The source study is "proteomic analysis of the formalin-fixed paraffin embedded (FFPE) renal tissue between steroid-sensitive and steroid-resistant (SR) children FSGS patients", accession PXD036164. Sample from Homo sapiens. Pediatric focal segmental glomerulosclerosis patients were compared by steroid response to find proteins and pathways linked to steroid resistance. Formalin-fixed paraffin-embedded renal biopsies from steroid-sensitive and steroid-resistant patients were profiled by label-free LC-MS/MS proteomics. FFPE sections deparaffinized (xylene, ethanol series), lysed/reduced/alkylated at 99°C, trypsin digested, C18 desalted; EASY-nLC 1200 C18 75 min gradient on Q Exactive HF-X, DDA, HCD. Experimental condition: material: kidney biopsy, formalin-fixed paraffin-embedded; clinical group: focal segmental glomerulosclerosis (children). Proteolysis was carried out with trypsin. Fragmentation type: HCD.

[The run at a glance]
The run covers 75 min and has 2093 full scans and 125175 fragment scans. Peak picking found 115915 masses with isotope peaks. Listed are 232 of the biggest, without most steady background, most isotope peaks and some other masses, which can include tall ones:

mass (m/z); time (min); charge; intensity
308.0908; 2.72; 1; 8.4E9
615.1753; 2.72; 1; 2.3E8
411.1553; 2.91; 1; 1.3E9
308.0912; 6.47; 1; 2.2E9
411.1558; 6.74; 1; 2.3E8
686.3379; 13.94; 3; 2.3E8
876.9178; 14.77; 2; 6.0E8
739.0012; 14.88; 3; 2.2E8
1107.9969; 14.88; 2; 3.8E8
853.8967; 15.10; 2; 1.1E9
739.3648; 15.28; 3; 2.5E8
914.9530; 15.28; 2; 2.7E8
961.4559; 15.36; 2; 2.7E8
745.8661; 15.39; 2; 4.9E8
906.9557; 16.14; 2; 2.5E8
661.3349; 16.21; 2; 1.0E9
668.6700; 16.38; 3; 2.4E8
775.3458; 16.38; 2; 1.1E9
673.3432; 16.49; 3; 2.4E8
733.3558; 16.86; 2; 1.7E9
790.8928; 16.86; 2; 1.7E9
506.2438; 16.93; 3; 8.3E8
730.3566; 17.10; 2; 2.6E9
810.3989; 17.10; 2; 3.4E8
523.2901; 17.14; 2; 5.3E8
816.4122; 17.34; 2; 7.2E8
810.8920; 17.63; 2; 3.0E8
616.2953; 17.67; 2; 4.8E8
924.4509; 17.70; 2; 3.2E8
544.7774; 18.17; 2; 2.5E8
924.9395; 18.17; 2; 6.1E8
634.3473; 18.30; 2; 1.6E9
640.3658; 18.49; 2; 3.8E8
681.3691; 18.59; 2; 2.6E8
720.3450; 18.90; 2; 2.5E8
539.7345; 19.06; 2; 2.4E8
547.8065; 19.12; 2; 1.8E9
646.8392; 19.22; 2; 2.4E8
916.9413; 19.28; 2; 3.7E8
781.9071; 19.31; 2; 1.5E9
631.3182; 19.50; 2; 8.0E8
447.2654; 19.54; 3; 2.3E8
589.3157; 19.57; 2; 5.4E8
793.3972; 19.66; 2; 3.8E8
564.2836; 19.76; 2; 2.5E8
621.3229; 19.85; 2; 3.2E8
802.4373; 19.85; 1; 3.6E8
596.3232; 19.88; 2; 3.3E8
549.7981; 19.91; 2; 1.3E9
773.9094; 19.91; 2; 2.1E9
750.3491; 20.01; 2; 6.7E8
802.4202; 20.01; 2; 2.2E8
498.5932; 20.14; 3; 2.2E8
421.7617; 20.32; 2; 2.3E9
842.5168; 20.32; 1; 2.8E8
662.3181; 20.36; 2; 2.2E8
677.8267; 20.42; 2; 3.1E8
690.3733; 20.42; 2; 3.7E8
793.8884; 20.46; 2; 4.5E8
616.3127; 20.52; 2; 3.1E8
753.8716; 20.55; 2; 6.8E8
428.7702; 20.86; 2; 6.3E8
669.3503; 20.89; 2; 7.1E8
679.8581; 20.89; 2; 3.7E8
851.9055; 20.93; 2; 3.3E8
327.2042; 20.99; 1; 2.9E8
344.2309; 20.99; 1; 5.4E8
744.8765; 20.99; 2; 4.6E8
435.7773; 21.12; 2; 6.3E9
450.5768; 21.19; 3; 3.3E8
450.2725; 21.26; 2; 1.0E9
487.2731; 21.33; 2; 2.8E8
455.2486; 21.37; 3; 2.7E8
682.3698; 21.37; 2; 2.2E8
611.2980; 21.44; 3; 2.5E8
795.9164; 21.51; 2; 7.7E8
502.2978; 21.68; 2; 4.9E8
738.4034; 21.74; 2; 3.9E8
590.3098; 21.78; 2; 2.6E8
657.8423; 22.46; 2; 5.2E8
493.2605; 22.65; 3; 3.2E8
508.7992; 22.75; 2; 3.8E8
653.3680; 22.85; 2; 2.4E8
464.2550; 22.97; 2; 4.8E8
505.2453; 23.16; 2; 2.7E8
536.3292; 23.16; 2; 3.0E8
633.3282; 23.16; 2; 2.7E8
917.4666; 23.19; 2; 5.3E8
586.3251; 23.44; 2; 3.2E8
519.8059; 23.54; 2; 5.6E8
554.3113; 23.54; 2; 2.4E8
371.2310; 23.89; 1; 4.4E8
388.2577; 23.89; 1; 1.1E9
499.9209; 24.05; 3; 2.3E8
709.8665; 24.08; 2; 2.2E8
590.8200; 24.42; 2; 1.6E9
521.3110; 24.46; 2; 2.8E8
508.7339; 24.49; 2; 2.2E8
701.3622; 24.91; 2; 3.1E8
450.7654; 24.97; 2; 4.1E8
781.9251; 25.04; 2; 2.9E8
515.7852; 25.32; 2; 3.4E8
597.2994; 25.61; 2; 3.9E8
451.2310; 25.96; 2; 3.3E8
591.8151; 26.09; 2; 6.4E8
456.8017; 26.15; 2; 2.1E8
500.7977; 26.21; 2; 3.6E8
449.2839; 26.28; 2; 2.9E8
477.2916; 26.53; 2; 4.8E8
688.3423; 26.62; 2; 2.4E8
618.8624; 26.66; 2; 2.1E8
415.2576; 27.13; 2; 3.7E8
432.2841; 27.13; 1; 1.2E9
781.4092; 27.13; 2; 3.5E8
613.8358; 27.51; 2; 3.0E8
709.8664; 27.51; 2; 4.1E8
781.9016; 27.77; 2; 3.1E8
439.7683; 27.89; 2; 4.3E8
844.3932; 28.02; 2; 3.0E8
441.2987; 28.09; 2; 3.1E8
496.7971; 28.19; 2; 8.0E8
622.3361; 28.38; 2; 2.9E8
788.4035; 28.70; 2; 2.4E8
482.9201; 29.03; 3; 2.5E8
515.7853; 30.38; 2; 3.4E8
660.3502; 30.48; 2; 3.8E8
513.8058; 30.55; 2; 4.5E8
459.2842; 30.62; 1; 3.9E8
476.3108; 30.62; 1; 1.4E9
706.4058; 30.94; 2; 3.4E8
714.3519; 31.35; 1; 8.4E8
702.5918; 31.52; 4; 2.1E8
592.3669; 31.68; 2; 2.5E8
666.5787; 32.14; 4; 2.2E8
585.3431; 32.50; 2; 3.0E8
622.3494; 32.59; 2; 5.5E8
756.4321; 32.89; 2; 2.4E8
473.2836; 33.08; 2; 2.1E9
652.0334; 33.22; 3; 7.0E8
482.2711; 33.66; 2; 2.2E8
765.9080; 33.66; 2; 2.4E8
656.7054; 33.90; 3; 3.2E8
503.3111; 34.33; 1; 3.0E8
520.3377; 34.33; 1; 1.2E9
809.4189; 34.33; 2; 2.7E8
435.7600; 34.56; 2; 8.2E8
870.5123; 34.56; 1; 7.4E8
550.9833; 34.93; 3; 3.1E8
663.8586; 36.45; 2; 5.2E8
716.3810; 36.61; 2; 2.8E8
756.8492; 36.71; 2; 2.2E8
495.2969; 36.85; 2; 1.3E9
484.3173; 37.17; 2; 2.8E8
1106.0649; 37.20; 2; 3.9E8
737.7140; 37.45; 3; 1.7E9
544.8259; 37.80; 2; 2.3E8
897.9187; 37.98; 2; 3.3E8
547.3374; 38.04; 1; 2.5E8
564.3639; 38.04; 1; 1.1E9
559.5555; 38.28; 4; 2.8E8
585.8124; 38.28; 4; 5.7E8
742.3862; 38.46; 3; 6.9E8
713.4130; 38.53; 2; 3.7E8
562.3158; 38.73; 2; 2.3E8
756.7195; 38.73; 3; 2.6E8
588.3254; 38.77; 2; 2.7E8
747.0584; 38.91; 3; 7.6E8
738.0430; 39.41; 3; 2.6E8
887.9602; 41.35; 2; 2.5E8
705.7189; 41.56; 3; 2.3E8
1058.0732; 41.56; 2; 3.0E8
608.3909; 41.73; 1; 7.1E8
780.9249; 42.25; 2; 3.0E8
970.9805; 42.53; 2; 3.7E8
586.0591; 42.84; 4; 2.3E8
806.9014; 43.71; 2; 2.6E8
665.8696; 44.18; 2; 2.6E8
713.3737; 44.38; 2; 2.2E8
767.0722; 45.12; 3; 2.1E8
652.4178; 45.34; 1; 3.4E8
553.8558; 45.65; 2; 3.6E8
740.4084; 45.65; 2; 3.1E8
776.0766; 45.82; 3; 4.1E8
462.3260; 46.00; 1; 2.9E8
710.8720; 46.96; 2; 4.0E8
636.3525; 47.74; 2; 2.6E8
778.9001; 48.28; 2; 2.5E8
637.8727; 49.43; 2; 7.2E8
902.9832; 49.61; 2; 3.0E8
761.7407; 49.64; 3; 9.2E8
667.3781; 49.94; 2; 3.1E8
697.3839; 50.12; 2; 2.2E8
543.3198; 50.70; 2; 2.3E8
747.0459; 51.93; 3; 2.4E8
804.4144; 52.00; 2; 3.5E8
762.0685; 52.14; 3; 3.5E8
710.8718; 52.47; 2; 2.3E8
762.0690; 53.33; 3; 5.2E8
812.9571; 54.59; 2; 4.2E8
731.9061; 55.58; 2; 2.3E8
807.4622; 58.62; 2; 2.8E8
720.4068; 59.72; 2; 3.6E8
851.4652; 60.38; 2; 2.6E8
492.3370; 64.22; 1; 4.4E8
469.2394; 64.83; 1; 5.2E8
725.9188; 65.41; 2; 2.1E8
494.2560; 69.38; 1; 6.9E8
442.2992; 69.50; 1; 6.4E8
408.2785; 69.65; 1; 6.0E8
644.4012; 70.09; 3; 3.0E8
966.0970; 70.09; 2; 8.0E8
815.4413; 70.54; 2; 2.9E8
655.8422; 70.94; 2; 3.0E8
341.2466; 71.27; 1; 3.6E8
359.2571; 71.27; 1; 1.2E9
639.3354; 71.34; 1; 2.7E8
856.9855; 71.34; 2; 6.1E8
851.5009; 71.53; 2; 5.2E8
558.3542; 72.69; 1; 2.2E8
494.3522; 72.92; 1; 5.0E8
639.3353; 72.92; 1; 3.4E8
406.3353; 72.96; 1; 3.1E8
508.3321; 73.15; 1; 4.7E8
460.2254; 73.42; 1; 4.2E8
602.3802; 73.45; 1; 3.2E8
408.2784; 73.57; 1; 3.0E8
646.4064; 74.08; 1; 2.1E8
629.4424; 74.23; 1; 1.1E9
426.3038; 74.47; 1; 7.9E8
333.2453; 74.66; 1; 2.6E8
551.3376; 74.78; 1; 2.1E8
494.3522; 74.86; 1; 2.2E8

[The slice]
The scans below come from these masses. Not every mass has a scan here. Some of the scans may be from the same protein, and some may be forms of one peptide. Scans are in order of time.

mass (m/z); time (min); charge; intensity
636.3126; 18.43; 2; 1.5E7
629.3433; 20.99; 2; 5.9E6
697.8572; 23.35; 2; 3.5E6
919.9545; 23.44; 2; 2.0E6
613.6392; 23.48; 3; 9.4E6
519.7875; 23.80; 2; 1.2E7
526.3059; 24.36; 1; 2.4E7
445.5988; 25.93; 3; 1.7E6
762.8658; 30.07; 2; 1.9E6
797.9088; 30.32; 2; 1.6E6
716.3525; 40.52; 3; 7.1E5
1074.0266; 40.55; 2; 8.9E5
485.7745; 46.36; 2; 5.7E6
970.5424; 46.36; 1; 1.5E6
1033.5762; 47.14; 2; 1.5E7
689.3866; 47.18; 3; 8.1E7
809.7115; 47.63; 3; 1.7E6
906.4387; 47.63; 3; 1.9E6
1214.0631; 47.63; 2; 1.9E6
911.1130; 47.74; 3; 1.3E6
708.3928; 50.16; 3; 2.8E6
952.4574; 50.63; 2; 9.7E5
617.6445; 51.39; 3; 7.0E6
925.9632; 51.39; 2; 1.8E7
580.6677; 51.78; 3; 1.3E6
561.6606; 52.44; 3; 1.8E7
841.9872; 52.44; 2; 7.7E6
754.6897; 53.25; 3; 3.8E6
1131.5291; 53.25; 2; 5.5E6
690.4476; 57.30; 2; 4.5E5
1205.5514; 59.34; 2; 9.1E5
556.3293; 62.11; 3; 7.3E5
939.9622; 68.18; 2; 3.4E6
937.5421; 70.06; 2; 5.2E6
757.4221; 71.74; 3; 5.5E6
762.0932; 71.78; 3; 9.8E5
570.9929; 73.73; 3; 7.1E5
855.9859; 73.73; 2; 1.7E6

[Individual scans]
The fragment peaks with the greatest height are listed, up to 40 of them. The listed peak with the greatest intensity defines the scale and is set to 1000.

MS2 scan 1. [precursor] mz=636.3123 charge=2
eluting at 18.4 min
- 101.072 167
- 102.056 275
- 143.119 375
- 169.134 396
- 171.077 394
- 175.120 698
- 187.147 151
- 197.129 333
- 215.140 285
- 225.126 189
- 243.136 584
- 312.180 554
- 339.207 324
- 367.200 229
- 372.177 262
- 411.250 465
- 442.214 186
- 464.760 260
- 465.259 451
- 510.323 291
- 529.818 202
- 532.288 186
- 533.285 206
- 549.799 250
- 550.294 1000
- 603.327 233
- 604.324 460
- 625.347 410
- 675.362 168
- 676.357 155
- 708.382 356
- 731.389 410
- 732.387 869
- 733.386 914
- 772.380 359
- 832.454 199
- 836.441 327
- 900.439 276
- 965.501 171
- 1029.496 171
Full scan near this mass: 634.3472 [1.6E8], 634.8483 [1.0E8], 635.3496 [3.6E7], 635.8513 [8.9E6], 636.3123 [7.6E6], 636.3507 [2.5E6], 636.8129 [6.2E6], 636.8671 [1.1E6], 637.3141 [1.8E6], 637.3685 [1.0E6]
Suggested sequence: [Formyl]-TLEQM[Oxidation]DVVHR (prob. 85%)
Source protein: Dipeptidase 1 (DPEP1, P16444)
Annotated peaks: y1 (175.120), y2 (312.180), y3 (411.250), y4 (510.323), y5 (625.347), y6 (772.380), y7 (900.439), y8 (1029.496), b2 (243.136), b3 (372.177), y6-CH4SO (708.382), y7-CH4SO (836.441), y7-NH3 2+ (442.214), b2-H2O (225.126), a1 (102.056), a2 (215.140), imm(Q) (101.072)

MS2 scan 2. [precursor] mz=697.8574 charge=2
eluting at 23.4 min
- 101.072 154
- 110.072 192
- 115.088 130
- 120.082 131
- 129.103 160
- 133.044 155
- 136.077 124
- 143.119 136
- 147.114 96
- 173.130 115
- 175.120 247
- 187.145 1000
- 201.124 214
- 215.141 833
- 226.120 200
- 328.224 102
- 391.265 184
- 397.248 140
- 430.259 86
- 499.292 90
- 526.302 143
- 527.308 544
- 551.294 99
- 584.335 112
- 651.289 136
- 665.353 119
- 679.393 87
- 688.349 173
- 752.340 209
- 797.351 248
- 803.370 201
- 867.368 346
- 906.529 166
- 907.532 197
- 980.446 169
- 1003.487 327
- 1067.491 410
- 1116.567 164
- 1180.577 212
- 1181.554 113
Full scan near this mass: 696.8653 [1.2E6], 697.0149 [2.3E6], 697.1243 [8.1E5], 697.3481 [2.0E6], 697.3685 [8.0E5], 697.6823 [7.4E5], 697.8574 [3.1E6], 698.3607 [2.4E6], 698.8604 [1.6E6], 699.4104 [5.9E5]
Suggested sequence: TIISLDTSQM[Oxidation]NR (prob. 99%)
Source protein: Alkyldihydroxyacetonephosphate synthase, peroxisomal (AGPS, O00116)
Annotated peaks: y1 (175.120), y5 (651.289), y6 (752.340), y7 (867.368), y8 (980.446), y9 (1067.491), y10 (1180.577), b2 (215.141), b3 (328.224), y7-CH4SO (803.370), y9-CH4SO (1003.487), y10-CH4SO (1116.567), b4-H2O (397.248), a2 (187.145), int IS-CO (173.130), int IS (201.124), imm(Q) (101.072)

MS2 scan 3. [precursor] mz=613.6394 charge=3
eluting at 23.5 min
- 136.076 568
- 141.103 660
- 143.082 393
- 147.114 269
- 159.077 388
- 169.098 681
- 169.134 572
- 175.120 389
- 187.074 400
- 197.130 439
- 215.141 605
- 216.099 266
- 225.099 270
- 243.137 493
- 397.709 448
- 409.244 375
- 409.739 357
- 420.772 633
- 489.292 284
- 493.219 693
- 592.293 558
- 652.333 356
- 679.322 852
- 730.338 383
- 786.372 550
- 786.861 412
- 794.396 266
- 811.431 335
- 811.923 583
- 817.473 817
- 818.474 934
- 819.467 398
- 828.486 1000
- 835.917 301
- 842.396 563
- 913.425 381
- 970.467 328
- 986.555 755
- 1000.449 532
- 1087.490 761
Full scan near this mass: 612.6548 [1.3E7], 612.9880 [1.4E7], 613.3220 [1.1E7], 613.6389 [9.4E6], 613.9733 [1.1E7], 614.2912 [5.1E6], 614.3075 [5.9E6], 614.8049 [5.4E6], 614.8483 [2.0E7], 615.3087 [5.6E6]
Suggested sequence: APVIFSHSSAYSVC[Carbamidomethyl]ASR (prob. 99%)
Source protein: Dipeptidase 1 (DPEP1, P16444)
Annotated peaks: y1 (175.120), y4 (493.219), y5 (592.293), y6 (679.322), y7 (842.396), y8 (913.425), y9 (1000.449), y10 (1087.490), y14 2+ (786.372), y15 2+ (835.917), b2 (169.098), a2 (141.103), imm(Y) (136.076)

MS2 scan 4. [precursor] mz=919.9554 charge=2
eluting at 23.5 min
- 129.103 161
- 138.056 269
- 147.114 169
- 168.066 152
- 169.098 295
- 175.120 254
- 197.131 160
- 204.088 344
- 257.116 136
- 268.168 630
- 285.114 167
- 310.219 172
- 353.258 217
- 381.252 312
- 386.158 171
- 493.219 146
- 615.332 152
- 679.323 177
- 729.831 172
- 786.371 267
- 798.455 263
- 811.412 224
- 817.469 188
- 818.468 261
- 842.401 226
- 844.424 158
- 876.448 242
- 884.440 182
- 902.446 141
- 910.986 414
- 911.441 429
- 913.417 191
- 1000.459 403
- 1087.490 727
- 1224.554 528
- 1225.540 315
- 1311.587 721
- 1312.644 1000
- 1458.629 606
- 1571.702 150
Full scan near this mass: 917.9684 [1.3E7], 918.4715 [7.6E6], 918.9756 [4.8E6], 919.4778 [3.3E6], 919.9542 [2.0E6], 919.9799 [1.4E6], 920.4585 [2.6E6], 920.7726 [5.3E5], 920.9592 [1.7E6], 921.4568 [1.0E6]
The same neutral mass as scan 3, at another charge and at about the same time. The peaks in common include that scan's y1, y4, y6, y7, y8, y9, y10 and y14 2+.
Suggested sequence: APVIFSHSSAYSVC[Carbamidomethyl]ASR (prob. 99%)
Source protein: Dipeptidase 1 (DPEP1, P16444)
Annotated peaks: y1 (175.120), y4 (493.219), y6 (679.323), y7 (842.401), y8 (913.417), y9 (1000.459), y10 (1087.490), y11 (1224.554), y12 (1311.587), y13 2+ (729.831), y14 2+ (786.371), y16 2+ (884.440), b2 (169.098), b3 (268.168), b4 (381.252), a4 (353.258), precursor-NH3 2+ (911.441), int PV (197.131)

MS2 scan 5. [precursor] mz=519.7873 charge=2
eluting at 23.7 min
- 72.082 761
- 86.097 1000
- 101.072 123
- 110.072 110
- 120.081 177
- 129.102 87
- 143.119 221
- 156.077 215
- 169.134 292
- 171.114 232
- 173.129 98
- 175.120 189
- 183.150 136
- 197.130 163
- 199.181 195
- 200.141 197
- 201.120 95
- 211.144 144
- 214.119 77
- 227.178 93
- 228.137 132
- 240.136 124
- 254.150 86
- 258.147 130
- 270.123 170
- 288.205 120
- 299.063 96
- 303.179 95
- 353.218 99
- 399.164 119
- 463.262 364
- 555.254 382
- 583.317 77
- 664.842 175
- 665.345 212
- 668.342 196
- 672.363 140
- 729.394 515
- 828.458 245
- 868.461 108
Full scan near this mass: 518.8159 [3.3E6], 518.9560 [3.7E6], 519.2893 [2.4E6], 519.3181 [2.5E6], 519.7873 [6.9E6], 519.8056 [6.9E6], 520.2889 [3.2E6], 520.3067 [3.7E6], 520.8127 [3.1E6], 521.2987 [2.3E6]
Suggested sequence: VASLIGVEGGH (prob. 99%)
Source protein: Dipeptidase 1 (DPEP1, P16444)
Annotated peaks: y1 (156.077), y3 (270.123), y4 (399.164), y6 (555.254), y7 (668.342), y9 (868.461), b2 (171.114), b3 (258.147), b3-H2O (240.136), b4-H2O (353.218), a2 (143.119), int LI-CO (199.181), int LI (227.178), imm(V) (72.082), imm(L/I) (86.097), imm(H) (110.072)

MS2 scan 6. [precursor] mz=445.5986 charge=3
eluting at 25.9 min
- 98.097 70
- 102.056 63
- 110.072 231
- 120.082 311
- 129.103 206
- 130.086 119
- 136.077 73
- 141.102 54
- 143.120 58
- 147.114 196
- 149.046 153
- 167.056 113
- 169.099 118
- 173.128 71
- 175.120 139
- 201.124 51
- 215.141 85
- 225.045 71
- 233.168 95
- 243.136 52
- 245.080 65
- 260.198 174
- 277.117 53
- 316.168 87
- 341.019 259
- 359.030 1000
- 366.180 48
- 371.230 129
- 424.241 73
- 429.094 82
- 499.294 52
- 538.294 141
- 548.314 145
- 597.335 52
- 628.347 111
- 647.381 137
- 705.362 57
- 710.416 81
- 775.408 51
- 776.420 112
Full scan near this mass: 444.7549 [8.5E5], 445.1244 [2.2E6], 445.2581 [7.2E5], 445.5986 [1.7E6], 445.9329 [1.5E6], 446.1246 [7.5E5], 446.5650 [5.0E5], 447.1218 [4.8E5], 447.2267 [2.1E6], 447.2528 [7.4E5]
Suggested sequence: no confident match

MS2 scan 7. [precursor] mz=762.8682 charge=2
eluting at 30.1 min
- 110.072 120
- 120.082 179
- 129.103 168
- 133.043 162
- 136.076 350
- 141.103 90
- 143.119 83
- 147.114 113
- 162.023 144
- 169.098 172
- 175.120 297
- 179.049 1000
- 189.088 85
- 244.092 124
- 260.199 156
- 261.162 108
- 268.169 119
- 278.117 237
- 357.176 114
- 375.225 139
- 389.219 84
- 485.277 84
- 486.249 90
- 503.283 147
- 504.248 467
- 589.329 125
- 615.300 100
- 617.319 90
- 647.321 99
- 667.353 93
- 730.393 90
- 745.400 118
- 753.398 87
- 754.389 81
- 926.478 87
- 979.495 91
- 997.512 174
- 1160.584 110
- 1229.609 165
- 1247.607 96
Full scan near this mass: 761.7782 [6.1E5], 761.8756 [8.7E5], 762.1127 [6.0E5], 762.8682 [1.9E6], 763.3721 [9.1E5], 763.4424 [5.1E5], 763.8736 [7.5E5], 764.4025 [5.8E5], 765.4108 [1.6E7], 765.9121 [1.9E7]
Against scan 4, the neutral mass is about 314.17 Da lighter. Recurring here: scan 4's b2 and b3. Shifted by that mass: that scan's y4 to 179.049 (y1 here).
Suggested sequence: APVIFSHSSAYSVC[Carbamidomethyl] (prob. 99%)
Source protein: Dipeptidase 1 (DPEP1, P16444)
Annotated peaks: y1 (179.049), y2 (278.117), b2 (169.098), b3 (268.169), b9 (926.478), b10 (997.512), b11 (1160.584), b12 (1247.607), b10-H2O (979.495), b12-H2O (1229.609), b12-H2O 2+ (615.300), a2 (141.103), int IF (261.162), imm(H) (110.072), imm(F) (120.082), imm(C(cam)) (133.043), imm(Y) (136.076)

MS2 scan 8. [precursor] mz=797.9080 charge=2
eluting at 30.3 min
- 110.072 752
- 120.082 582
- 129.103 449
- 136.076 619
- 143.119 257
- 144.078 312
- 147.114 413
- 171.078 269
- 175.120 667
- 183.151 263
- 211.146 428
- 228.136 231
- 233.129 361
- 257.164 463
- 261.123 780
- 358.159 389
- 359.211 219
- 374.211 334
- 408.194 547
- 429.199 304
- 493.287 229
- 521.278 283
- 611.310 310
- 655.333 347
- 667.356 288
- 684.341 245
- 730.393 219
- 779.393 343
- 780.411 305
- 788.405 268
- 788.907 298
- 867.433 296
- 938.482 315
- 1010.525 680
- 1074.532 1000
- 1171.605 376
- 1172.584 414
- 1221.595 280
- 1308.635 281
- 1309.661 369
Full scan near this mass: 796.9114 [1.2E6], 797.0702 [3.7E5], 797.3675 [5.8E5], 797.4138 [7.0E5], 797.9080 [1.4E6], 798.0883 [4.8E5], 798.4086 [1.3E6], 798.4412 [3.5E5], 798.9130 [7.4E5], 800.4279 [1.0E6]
Suggested sequence: IPYFPANQEM[Oxidation]LQK (prob. 90%)
Source protein: Adenylosuccinate synthetase isozyme 1 (ADSS1, Q8N142)
Annotated peaks: y1 (147.114), y9 (1074.532), y10 (1221.595), y10 2+ (611.310), b2 (211.146), b3 (374.211), b4 (521.278), y1-H2O (129.103), y2-H2O (257.164), a2 (183.151), a4 (493.287), precursor-H2O 2+ (788.907), int PYF (408.194), imm(F) (120.082), imm(Y) (136.076)

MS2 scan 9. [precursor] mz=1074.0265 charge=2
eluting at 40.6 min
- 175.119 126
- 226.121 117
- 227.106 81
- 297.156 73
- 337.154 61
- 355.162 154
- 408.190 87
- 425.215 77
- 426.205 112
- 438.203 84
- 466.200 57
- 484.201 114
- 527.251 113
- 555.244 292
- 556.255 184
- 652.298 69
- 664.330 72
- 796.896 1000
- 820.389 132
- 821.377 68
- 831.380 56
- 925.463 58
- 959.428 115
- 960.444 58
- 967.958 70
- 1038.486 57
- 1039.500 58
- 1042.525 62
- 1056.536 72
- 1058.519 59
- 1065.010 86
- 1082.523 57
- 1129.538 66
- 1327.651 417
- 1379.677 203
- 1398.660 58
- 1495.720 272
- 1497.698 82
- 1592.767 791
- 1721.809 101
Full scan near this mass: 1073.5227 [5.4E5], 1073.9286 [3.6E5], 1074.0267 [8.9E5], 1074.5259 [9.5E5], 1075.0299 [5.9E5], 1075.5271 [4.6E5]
Suggested sequence: APGAEEPPAPTAVQC[Carbamidomethyl]FVYSR (prob. 99%)
Source protein: Gamma-glutamylaminecyclotransferase (GGACT, Q9BVM4)
Annotated peaks: y1 (175.119), y3 (425.215), y6 (831.380), y7 (959.428), y8 (1058.519), y9 (1129.538), y11 (1327.651), y11 2+ (664.330), y12 (1398.660), y13 (1495.720), y14 (1592.767), y14 2+ (796.896), y15 (1721.809), y19 2+ (1038.486), b3 (226.121), b4 (297.156), b5 (426.205), b6 (555.244), b7 (652.298), b9 (820.389), b5-H2O (408.190), a6 (527.251), precursor-H2O 2+ (1065.010), int PGAE (355.162)

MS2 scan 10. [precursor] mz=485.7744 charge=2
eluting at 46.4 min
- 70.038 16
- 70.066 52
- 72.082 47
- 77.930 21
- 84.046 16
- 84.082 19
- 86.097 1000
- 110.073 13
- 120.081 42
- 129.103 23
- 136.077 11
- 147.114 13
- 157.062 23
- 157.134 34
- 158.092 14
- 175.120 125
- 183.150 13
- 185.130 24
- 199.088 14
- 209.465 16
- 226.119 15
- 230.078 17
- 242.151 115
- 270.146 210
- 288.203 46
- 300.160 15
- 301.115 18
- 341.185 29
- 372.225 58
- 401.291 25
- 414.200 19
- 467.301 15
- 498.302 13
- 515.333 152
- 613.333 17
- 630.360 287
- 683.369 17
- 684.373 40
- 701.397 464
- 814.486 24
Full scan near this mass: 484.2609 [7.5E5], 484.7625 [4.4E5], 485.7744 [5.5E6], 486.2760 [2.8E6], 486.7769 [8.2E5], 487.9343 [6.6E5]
Suggested sequence: [Formyl]-GALADNLLR (prob. 90%)
Source protein: Dipeptidase 1 (DPEP1, P16444)
Annotated peaks: y1 (175.120), y2 (288.203), y3 (401.291), y4 (515.333), y5 (630.360), y6 (701.397), y7 (814.486), b2 (157.062), b3 (270.146), b4 (341.185), y1-NH3 (158.092), y4-NH3 (498.302), y5-NH3 (613.333), y6-NH3 (684.373), a3 (242.151), int AL-CO (157.134), int AL (185.130), int DN (230.078), int ADN (301.115), int LADN (414.200), imm(L/I) (86.097)

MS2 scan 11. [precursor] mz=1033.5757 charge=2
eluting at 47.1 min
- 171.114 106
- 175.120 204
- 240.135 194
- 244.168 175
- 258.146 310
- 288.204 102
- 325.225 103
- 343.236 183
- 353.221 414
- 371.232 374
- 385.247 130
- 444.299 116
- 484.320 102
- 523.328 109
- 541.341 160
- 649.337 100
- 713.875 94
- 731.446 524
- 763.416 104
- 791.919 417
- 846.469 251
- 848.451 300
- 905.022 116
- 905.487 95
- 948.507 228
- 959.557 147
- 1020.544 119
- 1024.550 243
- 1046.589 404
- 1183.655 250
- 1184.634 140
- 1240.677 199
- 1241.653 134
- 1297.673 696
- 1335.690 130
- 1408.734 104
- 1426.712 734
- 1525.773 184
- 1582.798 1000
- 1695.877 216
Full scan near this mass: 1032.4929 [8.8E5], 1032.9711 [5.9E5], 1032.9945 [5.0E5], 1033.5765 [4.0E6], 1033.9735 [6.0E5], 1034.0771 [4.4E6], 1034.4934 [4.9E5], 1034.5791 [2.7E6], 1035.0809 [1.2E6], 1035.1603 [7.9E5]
Against scan 5, this peptide measures about 1027.58 Da heavier. Shared peaks include that scan's b2 and b3. Shifted by that mass: that scan's y1 to 1183.655 (y11 here), y3 to 1297.673 (y13 here), y4 to 1426.712 (y14 here), y6 to 1582.798 (y16 here).
Suggested sequence: VASLIGVEGGHSIDSSLGVLR (prob. 99%)
Source protein: Dipeptidase 1 (DPEP1, P16444)
Annotated peaks: y1 (175.120), y2 (288.204), y4 (444.299), y7 (731.446), y8 (846.469), y9 (959.557), y10 (1046.589), y11 (1183.655), y12 (1240.677), y13 (1297.673), y13 2+ (649.337), y14 (1426.712), y14 2+ (713.875), y15 (1525.773), y15 2+ (763.416), y16 (1582.798), y16 2+ (791.919), y17 (1695.877), y17 2+ (848.451), y19 2+ (948.507), b2 (171.114), b3 (258.146), b4 (371.232), b5 (484.320), b6 (541.341), b11 (1020.544), b14 (1335.690), y14-H2O (1408.734), b3-H2O (240.135), b4-H2O (353.221), b6-H2O (523.328), a4 (343.236), precursor-H2O 2+ (1024.550), int ASLI (385.247)

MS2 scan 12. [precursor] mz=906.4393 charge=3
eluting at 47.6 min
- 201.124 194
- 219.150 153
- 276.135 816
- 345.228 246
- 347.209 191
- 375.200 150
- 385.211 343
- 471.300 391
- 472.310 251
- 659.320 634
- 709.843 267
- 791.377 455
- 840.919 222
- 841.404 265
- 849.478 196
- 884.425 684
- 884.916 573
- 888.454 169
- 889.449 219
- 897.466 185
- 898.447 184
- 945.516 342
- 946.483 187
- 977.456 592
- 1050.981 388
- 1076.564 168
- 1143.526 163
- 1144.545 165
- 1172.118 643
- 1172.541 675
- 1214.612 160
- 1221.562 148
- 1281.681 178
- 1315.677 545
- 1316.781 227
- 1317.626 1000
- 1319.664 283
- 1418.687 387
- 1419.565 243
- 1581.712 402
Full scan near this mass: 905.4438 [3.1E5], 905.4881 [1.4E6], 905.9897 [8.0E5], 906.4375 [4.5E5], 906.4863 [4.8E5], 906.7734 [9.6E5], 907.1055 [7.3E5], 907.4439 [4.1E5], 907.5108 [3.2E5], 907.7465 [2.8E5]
Suggested sequence: AGFVGGQFWSVYTPC[Carbamidomethyl]DTQNK[Methyl]DAVR (prob. 65%); or AGFVGGQFWSVYTPC[Carbamidomethyl]DTQNKD[Methyl]AVR (prob. 15%)
The fragments leave the site open.
Source protein: Dipeptidase 1 (DPEP1, P16444)
Annotated peaks, assuming the first: y3 (345.228), y8 (945.516), y11 (1317.626), y11 2+ (659.320), y12 (1418.687), y12 2+ (709.843), y13 (1581.712), y13 2+ (791.377), y14 2+ (840.919), y15 2+ (884.425), y16 2+ (977.456), y17 2+ (1050.981), y19 2+ (1143.526), y21 2+ (1221.562), b3 (276.135), b4 (375.200), a4 (347.209)

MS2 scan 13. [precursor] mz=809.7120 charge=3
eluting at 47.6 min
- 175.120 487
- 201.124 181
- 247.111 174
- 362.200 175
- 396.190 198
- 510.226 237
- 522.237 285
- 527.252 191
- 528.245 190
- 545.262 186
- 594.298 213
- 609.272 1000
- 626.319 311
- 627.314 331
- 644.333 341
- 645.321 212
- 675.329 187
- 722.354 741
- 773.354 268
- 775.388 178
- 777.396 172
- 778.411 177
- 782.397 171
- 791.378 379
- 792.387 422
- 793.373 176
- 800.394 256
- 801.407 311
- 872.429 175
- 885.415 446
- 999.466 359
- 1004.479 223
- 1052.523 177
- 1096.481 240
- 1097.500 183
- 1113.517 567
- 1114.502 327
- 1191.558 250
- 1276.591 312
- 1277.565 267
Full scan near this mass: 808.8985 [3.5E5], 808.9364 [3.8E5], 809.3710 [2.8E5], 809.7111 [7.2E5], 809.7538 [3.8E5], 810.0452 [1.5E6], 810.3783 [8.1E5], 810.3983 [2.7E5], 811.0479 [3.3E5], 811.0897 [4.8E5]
Suggested sequence: QTDSLVM[Oxidation]VNFYNNYISC[Carbamidomethyl]TNK (prob. 99%)
Source protein: Dipeptidase 1 (DPEP1, P16444)
Annotated peaks: y3 (362.200), y4 (522.237), y5 (609.272), y6 (722.354), y7 (885.415), y8 (999.466), y9 (1113.517), y10 (1276.591), b5 (545.262), b6 (644.333), b7 (791.378), b9 (1004.479), y9-NH3 (1096.481), b5-H2O (527.252), b5-NH3 (528.245), b6-H2O (626.319), b6-NH3 (627.314), b7-H2O (773.354), b8-H2O (872.429), int SL (201.124), int VM[Oxidation] (247.111)

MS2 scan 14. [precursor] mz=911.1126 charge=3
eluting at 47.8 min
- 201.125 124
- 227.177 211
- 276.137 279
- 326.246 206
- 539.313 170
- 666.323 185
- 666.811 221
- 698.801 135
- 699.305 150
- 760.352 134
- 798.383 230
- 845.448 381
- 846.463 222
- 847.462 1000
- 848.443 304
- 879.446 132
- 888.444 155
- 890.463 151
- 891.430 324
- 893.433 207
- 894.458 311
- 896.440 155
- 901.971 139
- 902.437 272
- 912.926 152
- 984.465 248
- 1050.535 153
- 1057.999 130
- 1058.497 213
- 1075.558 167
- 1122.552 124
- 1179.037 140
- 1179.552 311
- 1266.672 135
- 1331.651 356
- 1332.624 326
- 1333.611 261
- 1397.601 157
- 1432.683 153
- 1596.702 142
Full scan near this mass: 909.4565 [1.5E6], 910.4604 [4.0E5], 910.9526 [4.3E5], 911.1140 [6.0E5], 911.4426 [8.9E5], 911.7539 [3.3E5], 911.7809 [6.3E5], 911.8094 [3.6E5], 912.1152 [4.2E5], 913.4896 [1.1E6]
Suggested sequence: AGFVGGQFWSVYTPC[Carbamidomethyl]DTQNK[Dimethyl]DAVR (prob. 35%)
Source protein: Dipeptidase 1 (DPEP1, P16444), if the peptide is right
Annotated peaks: y11 (1331.651), y11 2+ (666.323), y12 (1432.683), y13 2+ (798.383), y15 2+ (891.430), y16 2+ (984.465), y17 2+ (1057.999), y20 2+ (1179.037), b3 (276.137), y17 2+ 13C (1058.497)

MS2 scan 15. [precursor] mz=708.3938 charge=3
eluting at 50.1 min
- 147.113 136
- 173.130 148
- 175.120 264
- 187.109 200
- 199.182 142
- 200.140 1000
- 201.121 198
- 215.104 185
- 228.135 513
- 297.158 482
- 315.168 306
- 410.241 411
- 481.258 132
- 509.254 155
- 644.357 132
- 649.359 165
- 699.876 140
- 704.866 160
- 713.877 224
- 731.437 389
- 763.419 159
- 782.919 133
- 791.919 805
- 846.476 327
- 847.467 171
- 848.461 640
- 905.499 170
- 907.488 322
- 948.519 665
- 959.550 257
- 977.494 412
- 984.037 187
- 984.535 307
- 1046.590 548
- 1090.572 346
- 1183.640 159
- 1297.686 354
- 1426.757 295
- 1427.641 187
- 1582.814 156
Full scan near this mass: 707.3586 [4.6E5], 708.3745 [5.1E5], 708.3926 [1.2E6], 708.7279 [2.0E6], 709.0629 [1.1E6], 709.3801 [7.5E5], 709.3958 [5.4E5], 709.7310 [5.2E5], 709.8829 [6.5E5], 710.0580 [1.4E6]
Compared with scan 11, the neutral mass is about 57.02 Da heavier. Recurring here: scan 11's y11, y13, y14 2+, y15 2+, y16, y16 2+, y17 2+ and y19 2+. Shifted by that mass: that scan's b2 to 228.135, b3 to 315.168.
Suggested sequence: [Carbamidomethyl]-VASLIGVEGGHSIDSSLGVLR (prob. 75%)
Source protein: Dipeptidase 1 (DPEP1, P16444), if the peptide is right
Annotated peaks: y1 (175.120), y7 (731.437), y8 (846.476), y9 (959.550), y10 (1046.590), y11 (1183.640), y13 (1297.686), y13 2+ (649.359), y14 (1426.757), y14 2+ (713.877), y15 2+ (763.419), y16 (1582.814), y16 2+ (791.919), y17 2+ (848.461), y19 2+ (948.519), y20 2+ (984.037), b2 (228.135), b3 (315.168), y14-H2O 2+ (704.866), y16-H2O 2+ (782.919), b3-H2O (297.158), b4-H2O (410.241), a2 (200.140), y20 2+ 13C (984.535)

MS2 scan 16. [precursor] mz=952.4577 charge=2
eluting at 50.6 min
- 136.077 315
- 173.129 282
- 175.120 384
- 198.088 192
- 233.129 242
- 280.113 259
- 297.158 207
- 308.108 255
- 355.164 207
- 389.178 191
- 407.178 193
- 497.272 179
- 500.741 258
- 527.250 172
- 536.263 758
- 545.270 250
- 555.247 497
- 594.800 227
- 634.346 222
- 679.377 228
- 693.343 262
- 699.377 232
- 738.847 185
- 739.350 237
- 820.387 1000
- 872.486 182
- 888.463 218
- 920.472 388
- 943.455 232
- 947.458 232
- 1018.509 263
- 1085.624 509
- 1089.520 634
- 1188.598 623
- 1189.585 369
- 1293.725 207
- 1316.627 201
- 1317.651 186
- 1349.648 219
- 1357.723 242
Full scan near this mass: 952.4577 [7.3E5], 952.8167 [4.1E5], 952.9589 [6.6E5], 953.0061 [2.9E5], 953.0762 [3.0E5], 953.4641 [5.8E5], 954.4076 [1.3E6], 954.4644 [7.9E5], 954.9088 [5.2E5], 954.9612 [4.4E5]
Relative to scan 9, this peptide measures about 243.14 Da lighter. The peaks in common include scan 9's b4, b6 and b9. Shifted by that mass: scan 9's y14 to 1349.648 (y12 here).
Suggested sequence: APGAEEPPAPTAVQC[Carbamidomethyl]FVY (prob. 90%)
Source protein: Gamma-glutamylaminecyclotransferase (GGACT, Q9BVM4)
Annotated peaks: y12 (1349.648), b4 (297.158), b6 (555.247), b9 (820.387), b12 (1089.520), b13 (1188.598), b14 (1316.627), a6 (527.250), precursor-H2O 2+ (943.455), int PGAE (355.164), int C[Carbamidomethyl]FV (407.178), int PTAVQ (497.272), imm(Y) (136.077)

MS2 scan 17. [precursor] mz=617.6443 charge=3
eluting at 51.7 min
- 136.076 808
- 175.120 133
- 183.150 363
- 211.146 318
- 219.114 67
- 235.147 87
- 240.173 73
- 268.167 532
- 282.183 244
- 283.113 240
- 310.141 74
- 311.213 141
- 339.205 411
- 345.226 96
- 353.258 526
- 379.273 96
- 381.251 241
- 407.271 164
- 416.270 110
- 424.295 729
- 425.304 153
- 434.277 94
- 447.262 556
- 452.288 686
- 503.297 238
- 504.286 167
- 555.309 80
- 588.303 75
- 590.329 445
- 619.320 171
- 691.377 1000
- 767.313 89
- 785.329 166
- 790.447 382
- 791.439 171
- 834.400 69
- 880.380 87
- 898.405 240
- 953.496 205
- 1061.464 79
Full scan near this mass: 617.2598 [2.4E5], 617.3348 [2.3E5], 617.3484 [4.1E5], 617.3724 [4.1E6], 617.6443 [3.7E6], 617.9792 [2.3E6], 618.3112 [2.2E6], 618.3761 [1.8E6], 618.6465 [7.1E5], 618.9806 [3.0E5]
Suggested sequence: M[Oxidation]YPETFLYVTSSAGIR (prob. 99%)
Source protein: Dipeptidase 1 (DPEP1, P16444)
Annotated peaks: y1 (175.120), y3 (345.226), y5 (503.297), y6 (590.329), y7 (691.377), y8 (790.447), b6 (785.329), b7 (898.405), b8 (1061.464), b6-H2O (767.313), a2 (283.113), int PETFL (588.303), imm(Y) (136.076)

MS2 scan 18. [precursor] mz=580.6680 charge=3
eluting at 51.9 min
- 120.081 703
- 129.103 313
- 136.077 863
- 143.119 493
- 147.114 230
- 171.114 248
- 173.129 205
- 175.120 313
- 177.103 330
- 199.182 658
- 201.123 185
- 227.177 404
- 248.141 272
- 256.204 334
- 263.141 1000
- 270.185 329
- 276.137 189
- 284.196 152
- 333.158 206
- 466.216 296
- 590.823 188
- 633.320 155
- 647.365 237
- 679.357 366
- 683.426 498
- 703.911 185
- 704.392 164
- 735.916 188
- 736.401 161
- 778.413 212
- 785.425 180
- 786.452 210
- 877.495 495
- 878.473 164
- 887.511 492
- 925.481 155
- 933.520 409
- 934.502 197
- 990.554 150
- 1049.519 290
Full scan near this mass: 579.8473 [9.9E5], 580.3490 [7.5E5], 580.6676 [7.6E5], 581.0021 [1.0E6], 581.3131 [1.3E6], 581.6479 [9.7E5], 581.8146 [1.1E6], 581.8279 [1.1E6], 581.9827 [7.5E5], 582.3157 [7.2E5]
Suggested sequence: LGVLIDLAH[Carbamidomethyl]VSVATM[Oxidation]K (prob. 35%)
Source protein: Dipeptidase 1 (DPEP1, P16444), if the peptide is right
Annotated peaks: y1 (147.114), y12 2+ (679.357), y13 2+ (735.916), y14 2+ (785.425), b2 (171.114), b3 (270.185), y1-H2O (129.103), y2-H2O (276.137), y12-CH4SO 2+ (647.365), y13-CH4SO 2+ (703.911), a2 (143.119)

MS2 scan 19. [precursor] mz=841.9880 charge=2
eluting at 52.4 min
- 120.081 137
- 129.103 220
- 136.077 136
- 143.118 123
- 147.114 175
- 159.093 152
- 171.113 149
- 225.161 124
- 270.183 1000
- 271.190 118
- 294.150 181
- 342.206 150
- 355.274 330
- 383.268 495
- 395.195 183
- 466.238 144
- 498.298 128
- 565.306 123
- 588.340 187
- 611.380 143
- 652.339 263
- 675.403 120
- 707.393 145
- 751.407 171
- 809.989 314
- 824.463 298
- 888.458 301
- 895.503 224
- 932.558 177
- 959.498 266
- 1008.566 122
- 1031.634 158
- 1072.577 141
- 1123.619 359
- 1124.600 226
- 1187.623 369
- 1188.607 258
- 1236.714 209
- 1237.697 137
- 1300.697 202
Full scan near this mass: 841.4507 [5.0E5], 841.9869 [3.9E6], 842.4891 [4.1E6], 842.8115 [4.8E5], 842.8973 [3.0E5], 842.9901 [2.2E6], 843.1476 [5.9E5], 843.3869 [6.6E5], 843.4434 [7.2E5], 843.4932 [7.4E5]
Suggested sequence: LGVLIDLAHVSVATM[Oxidation]K (prob. 99%)
Source protein: Dipeptidase 1 (DPEP1, P16444)
Annotated peaks: y1 (147.114), y2 (294.150), y3 (395.195), y4 (466.238), y5 (565.306), y6 (652.339), y7 (751.407), y8 (888.458), y9 (959.498), y10 (1072.577), y11 (1187.623), y12 (1300.697), y13 2+ (707.393), b2 (171.113), b3 (270.183), b4 (383.268), b6 (611.380), b9 (932.558), b10 (1031.634), y1-H2O (129.103), y6-CH4SO (588.340), y8-CH4SO (824.463), y9-CH4SO (895.503), y11-CH4SO (1123.619), a2 (143.118), a4 (355.274), precursor-CH4SO 2+ (809.989), int LID (342.206)

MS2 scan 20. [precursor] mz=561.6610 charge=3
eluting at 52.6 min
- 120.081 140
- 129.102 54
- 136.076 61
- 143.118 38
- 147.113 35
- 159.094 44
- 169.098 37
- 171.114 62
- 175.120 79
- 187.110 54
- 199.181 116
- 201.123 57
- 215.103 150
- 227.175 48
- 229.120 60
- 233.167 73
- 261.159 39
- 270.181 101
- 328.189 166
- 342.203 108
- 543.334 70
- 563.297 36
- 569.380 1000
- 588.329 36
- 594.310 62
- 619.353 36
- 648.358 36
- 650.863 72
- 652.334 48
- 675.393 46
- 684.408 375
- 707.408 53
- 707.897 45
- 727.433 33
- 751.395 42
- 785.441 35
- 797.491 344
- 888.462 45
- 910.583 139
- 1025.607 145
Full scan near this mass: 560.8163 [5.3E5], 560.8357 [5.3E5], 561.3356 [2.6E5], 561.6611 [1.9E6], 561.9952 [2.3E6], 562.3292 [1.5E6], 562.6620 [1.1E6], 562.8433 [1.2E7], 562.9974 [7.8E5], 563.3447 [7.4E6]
Same neutral mass as scan 19, at another charge and at about the same time. Shared peaks include scan 19's b2, b3, y1, y6 and y8.
Suggested sequence: LGVLIDLAHVSVATM[Oxidation]K (prob. 90%)
Source protein: Dipeptidase 1 (DPEP1, P16444)
Annotated peaks: y1 (147.113), y6 (652.334), y8 (888.462), y11 2+ (594.310), y15 2+ (785.441), b2 (171.114), b3 (270.181), y1-H2O (129.102), a2 (143.118)

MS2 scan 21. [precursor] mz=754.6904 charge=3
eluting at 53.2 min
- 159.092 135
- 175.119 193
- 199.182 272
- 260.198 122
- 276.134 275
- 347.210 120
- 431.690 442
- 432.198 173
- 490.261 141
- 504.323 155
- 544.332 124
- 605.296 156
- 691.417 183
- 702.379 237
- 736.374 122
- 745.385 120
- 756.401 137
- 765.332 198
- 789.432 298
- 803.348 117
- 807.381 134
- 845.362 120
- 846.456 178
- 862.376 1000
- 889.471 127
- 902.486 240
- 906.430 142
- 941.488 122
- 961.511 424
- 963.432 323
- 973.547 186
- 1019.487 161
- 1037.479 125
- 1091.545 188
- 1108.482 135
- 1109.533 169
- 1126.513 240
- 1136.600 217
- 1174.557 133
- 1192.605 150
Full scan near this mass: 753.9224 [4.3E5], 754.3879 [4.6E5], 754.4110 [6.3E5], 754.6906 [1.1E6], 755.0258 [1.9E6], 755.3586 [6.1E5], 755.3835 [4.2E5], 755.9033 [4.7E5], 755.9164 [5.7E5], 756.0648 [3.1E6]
Suggested sequence: AGFVGGQFWSVYTPC[Carbamidomethyl]DTQNK (prob. 90%)
Source protein: Dipeptidase 1 (DPEP1, P16444)
Annotated peaks: y4 (490.261), y5 (605.296), y6 (765.332), y7 (862.376), y7 2+ (431.690), y8 (963.432), b3 (276.134), b10 (1037.479), y7-NH3 (845.362), y9-H2O (1108.482), b10-H2O (1019.487), imm(W) (159.092)

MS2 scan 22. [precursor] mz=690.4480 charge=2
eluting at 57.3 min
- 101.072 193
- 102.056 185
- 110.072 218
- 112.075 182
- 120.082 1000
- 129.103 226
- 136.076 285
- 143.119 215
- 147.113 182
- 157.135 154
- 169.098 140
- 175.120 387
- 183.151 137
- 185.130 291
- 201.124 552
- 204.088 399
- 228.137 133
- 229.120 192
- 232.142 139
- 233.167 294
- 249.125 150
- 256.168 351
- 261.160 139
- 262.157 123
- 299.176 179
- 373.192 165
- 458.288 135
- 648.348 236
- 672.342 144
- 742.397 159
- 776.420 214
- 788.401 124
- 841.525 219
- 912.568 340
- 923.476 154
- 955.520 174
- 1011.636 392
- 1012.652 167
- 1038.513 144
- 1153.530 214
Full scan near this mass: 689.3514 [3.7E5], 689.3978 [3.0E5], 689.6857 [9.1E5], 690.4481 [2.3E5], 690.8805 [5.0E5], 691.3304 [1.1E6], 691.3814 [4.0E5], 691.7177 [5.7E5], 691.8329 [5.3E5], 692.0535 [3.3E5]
Suggested sequence: LAAIVAK[Formyl]QVLLGR (prob. 85%)
Source protein: Large ribosomal subunit protein uL13 (RPL13A, P40429)
Annotated peaks: y1 (175.120), y2 (232.142), y7 (841.525), y8 (912.568), y9 (1011.636), b2 (185.130), b3 (256.168), a2 (157.135), imm(Q) (101.072)

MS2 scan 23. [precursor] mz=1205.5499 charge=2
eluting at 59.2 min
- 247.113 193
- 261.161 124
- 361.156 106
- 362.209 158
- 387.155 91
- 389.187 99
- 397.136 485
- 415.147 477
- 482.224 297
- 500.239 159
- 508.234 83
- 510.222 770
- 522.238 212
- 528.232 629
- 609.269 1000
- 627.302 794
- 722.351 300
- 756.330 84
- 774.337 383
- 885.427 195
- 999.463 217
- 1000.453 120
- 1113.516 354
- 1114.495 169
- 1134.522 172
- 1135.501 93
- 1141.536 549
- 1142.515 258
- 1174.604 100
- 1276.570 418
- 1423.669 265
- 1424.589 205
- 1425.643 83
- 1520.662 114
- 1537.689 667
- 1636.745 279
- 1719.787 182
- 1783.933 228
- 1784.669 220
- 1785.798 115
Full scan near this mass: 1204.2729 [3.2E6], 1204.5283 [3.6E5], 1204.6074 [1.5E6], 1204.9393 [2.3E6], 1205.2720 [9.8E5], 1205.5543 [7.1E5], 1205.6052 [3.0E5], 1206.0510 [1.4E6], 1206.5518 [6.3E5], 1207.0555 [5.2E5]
Relative to scan 13, this peptide measures about 17.03 Da lighter. Recurring here: that scan's y3, y4, y5, y6, y7, y8, y9 and y10. Moved by the same mass: scan 13's b5 to 528.232, b6 to 627.302, b7 to 774.337.
Suggested sequence: [Gln->pyro-Glu]-QTDSLVM[Oxidation]VNFYNNYISC[Carbamidomethyl]TNK (prob. 99%)
Source protein: Dipeptidase 1 (DPEP1, P16444)
Annotated peaks: y2 (261.161), y3 (362.209), y4 (522.238), y5 (609.269), y6 (722.351), y7 (885.427), y8 (999.463), y9 (1113.516), y10 (1276.570), y12 (1537.689), y13 (1636.745), b4 (415.147), b5 (528.232), b6 (627.302), b7 (774.337), b10 (1134.522), y12-NH3 (1520.662), y14-CH4SO (1719.787), b4-H2O (397.136), b5-H2O (510.222), b7-H2O (756.330), a4 (387.155), a5 (500.239), int VM[Oxidation] (247.113), int M[Oxidation]VN (361.156)

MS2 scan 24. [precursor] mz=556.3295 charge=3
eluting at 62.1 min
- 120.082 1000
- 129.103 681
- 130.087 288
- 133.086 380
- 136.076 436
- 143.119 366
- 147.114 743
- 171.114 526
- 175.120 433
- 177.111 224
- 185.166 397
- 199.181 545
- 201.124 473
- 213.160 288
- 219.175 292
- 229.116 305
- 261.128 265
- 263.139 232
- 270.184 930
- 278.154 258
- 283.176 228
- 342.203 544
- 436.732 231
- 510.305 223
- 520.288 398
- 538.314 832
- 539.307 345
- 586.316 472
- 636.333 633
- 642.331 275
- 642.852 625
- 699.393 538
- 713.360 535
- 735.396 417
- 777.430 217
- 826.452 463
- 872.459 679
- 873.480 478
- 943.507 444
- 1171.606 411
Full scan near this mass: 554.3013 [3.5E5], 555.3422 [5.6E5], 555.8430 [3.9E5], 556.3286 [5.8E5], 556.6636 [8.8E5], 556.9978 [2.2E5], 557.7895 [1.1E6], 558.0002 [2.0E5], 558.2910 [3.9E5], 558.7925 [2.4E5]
Relative to scan 20, the neutral mass is about 15.99 Da lighter. Shared peaks include that scan's b2, b3 and y1. Shifted by that mass, divided by the ion's charge: that scan's y6 to 636.333, y8 to 872.459, y11 2+ to 586.316, y15 2+ to 777.430.
Suggested sequence: LGVLIDLAHVSVATMK (prob. 99%)
Source protein: Dipeptidase 1 (DPEP1, P16444)
Annotated peaks: y1 (147.114), y2 (278.154), y6 (636.333), y7 (735.396), y8 (872.459), y8 2+ (436.732), y9 (943.507), y11 (1171.606), y11 2+ (586.316), y12 2+ (642.852), y13 2+ (699.393), y15 2+ (777.430), b2 (171.114), b3 (270.184), y1-H2O (129.103), y1-NH3 (130.087), y2-NH3 (261.128), y10-NH3 2+ (520.288), a2 (143.119), int VL-CO (185.166), int ID-CO (201.124), int VL (213.160), int ID (229.116), int LID (342.203)

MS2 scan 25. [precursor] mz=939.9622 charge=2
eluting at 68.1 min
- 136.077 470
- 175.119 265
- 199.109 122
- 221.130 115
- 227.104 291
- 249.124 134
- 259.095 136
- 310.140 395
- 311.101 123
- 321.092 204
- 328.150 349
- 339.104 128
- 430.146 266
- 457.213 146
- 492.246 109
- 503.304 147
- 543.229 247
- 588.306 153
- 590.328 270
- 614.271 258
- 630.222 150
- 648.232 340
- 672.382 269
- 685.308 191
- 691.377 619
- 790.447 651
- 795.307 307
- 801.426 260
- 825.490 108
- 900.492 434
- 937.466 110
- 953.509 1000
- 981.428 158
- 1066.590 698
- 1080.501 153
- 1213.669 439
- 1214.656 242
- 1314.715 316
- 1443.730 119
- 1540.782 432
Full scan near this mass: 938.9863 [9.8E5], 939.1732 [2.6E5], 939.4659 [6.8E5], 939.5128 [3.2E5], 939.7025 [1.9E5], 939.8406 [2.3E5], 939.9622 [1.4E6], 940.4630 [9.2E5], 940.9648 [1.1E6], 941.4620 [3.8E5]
Relative to scan 17, this peptide measures about 28.00 Da heavier. The peaks in common include that scan's y1, y5, y6, y7 and y8.
Suggested sequence: [Formyl]-M[Oxidation]YPETFLYVTSSAGIR (prob. 75%)
Source protein: Dipeptidase 1 (DPEP1, P16444), if the peptide is right
Annotated peaks: y1 (175.119), y5 (503.304), y6 (590.328), y7 (691.377), y8 (790.447), y9 (953.509), y10 (1066.590), y11 (1213.669), y12 (1314.715), y13 (1443.730), y14 (1540.782), b2 (339.104), b2-H2O (321.092), b5-H2O (648.232), b6-H2O (795.307), a2 (311.101), int PE-CO (199.109), int TF-CO (221.130), int PE (227.104), int TF (249.124), int PET-H2O (310.140), int PET (328.150), int PETFL (588.306), imm(Y) (136.077)

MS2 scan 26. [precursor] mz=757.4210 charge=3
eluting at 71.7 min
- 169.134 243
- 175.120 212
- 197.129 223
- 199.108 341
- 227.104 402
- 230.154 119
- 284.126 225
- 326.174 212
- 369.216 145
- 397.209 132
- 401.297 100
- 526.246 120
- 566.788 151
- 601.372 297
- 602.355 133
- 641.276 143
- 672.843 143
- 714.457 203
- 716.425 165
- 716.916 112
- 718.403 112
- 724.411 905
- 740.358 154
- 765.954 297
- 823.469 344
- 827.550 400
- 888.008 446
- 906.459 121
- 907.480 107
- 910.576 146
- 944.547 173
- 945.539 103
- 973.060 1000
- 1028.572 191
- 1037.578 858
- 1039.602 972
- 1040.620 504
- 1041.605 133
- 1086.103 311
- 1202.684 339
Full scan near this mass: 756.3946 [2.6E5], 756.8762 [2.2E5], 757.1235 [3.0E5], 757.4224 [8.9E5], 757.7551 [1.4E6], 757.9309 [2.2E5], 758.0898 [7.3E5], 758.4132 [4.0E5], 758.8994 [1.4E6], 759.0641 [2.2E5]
Suggested sequence: VPEGLEDVSK[Methyl]YPDLIAELLR (prob. 85%)
Source protein: Dipeptidase 1 (DPEP1, P16444)
Annotated peaks: y1 (175.120), y3 (401.297), y5 (601.372), y6 (714.457), y7 (827.550), y9 (1039.602), y10 (1202.684), y12 2+ (716.425), y13 2+ (765.954), y14 2+ (823.469), y15 2+ (888.008), y16 2+ (944.547), y17 2+ (973.060), y18 2+ (1037.578), y19 2+ (1086.103), b2 (197.129), b3 (326.174), b7 (740.358), y18-H2O 2+ (1028.572), a2 (169.134), int PE-CO (199.108), int PE (227.104), int SK[Methyl] (230.154), int PEG (284.126), int PEGL (397.209)

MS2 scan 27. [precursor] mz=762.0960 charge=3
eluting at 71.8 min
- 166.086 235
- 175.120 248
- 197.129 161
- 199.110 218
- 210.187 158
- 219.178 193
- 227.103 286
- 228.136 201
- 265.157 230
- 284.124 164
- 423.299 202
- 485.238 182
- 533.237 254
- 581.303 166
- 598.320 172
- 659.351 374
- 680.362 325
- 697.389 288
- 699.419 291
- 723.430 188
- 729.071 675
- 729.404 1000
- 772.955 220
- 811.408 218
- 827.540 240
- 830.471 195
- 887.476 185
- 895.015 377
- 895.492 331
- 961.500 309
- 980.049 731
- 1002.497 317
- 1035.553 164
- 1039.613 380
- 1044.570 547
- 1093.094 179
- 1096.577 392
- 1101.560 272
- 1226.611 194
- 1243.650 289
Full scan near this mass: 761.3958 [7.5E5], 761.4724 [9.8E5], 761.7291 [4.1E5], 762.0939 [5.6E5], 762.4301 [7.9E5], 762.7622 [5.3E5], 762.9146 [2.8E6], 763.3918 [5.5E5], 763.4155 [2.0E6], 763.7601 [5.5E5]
Suggested sequence: VPEGLEDVSK[Dimethyl]YPDLIAELLR (prob. 40%)
Source protein: Dipeptidase 1 (DPEP1, P16444), if the peptide is right
Annotated peaks: y1 (175.120), y7 (827.540), y9 (1039.613), y12 2+ (723.430), y13 2+ (772.955), y14 2+ (830.471), y17 2+ (980.049), y18 2+ (1044.570), y19 2+ (1093.094), y19 3+ (729.071), b2 (197.129), y18-H2O 2+ (1035.553), int PEG (284.124), y19 3+ 13C (729.404)

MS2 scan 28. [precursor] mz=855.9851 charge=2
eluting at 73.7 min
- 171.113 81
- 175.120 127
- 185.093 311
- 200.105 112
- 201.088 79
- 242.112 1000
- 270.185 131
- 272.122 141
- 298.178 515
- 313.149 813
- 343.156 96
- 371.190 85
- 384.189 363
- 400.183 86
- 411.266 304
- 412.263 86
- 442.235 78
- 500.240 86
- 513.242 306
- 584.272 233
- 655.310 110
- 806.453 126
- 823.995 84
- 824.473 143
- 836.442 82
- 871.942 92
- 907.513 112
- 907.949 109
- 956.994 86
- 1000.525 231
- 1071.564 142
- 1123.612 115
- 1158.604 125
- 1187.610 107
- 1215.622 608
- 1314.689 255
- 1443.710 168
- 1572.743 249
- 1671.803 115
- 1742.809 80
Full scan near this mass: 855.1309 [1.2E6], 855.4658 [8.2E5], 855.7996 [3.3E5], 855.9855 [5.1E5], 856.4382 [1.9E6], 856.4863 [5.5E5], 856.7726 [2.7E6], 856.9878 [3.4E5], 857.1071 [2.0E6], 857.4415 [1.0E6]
Suggested sequence: no reliable match

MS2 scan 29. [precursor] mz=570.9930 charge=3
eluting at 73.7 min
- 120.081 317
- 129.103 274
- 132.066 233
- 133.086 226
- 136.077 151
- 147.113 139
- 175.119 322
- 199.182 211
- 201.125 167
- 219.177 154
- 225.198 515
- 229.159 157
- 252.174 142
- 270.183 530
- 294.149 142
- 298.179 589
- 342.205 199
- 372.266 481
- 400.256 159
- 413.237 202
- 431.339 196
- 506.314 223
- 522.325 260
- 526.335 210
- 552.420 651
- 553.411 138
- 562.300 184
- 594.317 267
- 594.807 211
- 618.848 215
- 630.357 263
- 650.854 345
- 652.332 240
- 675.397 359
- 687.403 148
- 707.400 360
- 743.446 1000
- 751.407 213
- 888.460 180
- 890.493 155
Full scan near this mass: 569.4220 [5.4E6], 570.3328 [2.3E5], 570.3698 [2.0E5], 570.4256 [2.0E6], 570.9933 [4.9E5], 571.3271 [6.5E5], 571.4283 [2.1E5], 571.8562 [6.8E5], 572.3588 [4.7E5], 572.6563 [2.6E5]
Compared with scan 19, this peptide measures about 28.00 Da heavier. Shared peaks include scan 19's y1, y2, y6, y7, y8 and y13 2+. Shifted by that mass: scan 19's b3 to 298.179.
Suggested sequence: [Formyl]-LGVLIDLAHVSVATM[Oxidation]K (prob. 85%)
Source protein: Dipeptidase 1 (DPEP1, P16444)
Annotated peaks: y1 (147.113), y2 (294.149), y6 (652.332), y7 (751.407), y8 (888.460), y11 2+ (594.317), y12 2+ (650.854), y13 2+ (707.400), b3 (298.179), y1-H2O (129.103), y7-CH4SO (687.403), y13-CH4SO 2+ (675.397), a3 (270.183), int LID (342.205)

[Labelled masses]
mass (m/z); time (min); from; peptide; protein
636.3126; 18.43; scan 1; [Formyl]-TLEQM[Oxidation]DVVHR; DPEP1
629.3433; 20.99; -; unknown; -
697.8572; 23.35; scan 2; TIISLDTSQM[Oxidation]NR; AGPS
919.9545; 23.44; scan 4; APVIFSHSSAYSVC[Carbamidomethyl]ASR; DPEP1
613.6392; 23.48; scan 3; APVIFSHSSAYSVC[Carbamidomethyl]ASR; DPEP1
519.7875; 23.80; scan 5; VASLIGVEGGH; DPEP1
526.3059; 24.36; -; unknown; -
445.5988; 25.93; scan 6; unknown; -
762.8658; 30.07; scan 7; APVIFSHSSAYSVC[Carbamidomethyl]; DPEP1
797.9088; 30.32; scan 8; IPYFPANQEM[Oxidation]LQK; ADSS1
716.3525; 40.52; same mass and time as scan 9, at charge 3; APGAEEPPAPTAVQC[Carbamidomethyl]FVYSR; GGACT
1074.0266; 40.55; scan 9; APGAEEPPAPTAVQC[Carbamidomethyl]FVYSR; GGACT
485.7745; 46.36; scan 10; [Formyl]-GALADNLLR; DPEP1
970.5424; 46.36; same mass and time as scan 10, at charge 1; [Formyl]-GALADNLLR; DPEP1
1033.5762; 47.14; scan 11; VASLIGVEGGHSIDSSLGVLR; DPEP1
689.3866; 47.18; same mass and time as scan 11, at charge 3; VASLIGVEGGHSIDSSLGVLR; DPEP1
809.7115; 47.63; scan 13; QTDSLVM[Oxidation]VNFYNNYISC[Carbamidomethyl]TNK; DPEP1
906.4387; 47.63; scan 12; AGFVGGQFWSVYTPC[Carbamidomethyl]DTQNK[Methyl]DAVR (site uncertain); DPEP1
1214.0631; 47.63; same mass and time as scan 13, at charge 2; QTDSLVM[Oxidation]VNFYNNYISC[Carbamidomethyl]TNK; DPEP1
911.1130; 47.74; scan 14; AGFVGGQFWSVYTPC[Carbamidomethyl]DTQNK[Dimethyl]DAVR (only a guess); DPEP1, if the peptide is right
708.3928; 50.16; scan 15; [Carbamidomethyl]-VASLIGVEGGHSIDSSLGVLR (uncertain); DPEP1, if the peptide is right
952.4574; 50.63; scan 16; APGAEEPPAPTAVQC[Carbamidomethyl]FVY; GGACT
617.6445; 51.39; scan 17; M[Oxidation]YPETFLYVTSSAGIR; DPEP1
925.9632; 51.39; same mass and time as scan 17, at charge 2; M[Oxidation]YPETFLYVTSSAGIR; DPEP1
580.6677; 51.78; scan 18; LGVLIDLAH[Carbamidomethyl]VSVATM[Oxidation]K (only a guess); DPEP1, if the peptide is right
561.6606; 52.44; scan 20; LGVLIDLAHVSVATM[Oxidation]K; DPEP1
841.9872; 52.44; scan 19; LGVLIDLAHVSVATM[Oxidation]K; DPEP1
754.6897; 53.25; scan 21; AGFVGGQFWSVYTPC[Carbamidomethyl]DTQNK; DPEP1
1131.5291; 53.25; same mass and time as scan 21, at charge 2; AGFVGGQFWSVYTPC[Carbamidomethyl]DTQNK; DPEP1
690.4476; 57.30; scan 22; LAAIVAK[Formyl]QVLLGR; RPL13A
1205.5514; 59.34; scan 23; [Gln->pyro-Glu]-QTDSLVM[Oxidation]VNFYNNYISC[Carbamidomethyl]TNK; DPEP1
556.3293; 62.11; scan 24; LGVLIDLAHVSVATMK; DPEP1
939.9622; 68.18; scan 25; [Formyl]-M[Oxidation]YPETFLYVTSSAGIR (uncertain); DPEP1, if the peptide is right
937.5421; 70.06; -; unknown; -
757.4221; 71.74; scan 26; VPEGLEDVSK[Methyl]YPDLIAELLR; DPEP1
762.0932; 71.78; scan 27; VPEGLEDVSK[Dimethyl]YPDLIAELLR (only a guess); DPEP1, if the peptide is right
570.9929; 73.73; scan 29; [Formyl]-LGVLIDLAHVSVATM[Oxidation]K; DPEP1
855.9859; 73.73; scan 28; unknown; -

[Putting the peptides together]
- Scans 1, 3, 4, 5, 7, 10, 11, 12, 13, 17, 19, 20, 21, 23, 24, 26 and 29: 12 peptides of Dipeptidase 1 (DPEP1, P16444). These scans cover residues 73-96, 98-107, 111-126, 134-154, 206-221, 229-245, 258-277, 311-330 and 340-348 of its 411 residues. Scans 14, 15, 18, 25 and 27 may belong here too.
- Scans 9 and 16: 2 peptides of Gamma-glutamylaminecyclotransferase (GGACT, Q9BVM4). These scans cover residues 102-121 of its 153 residues.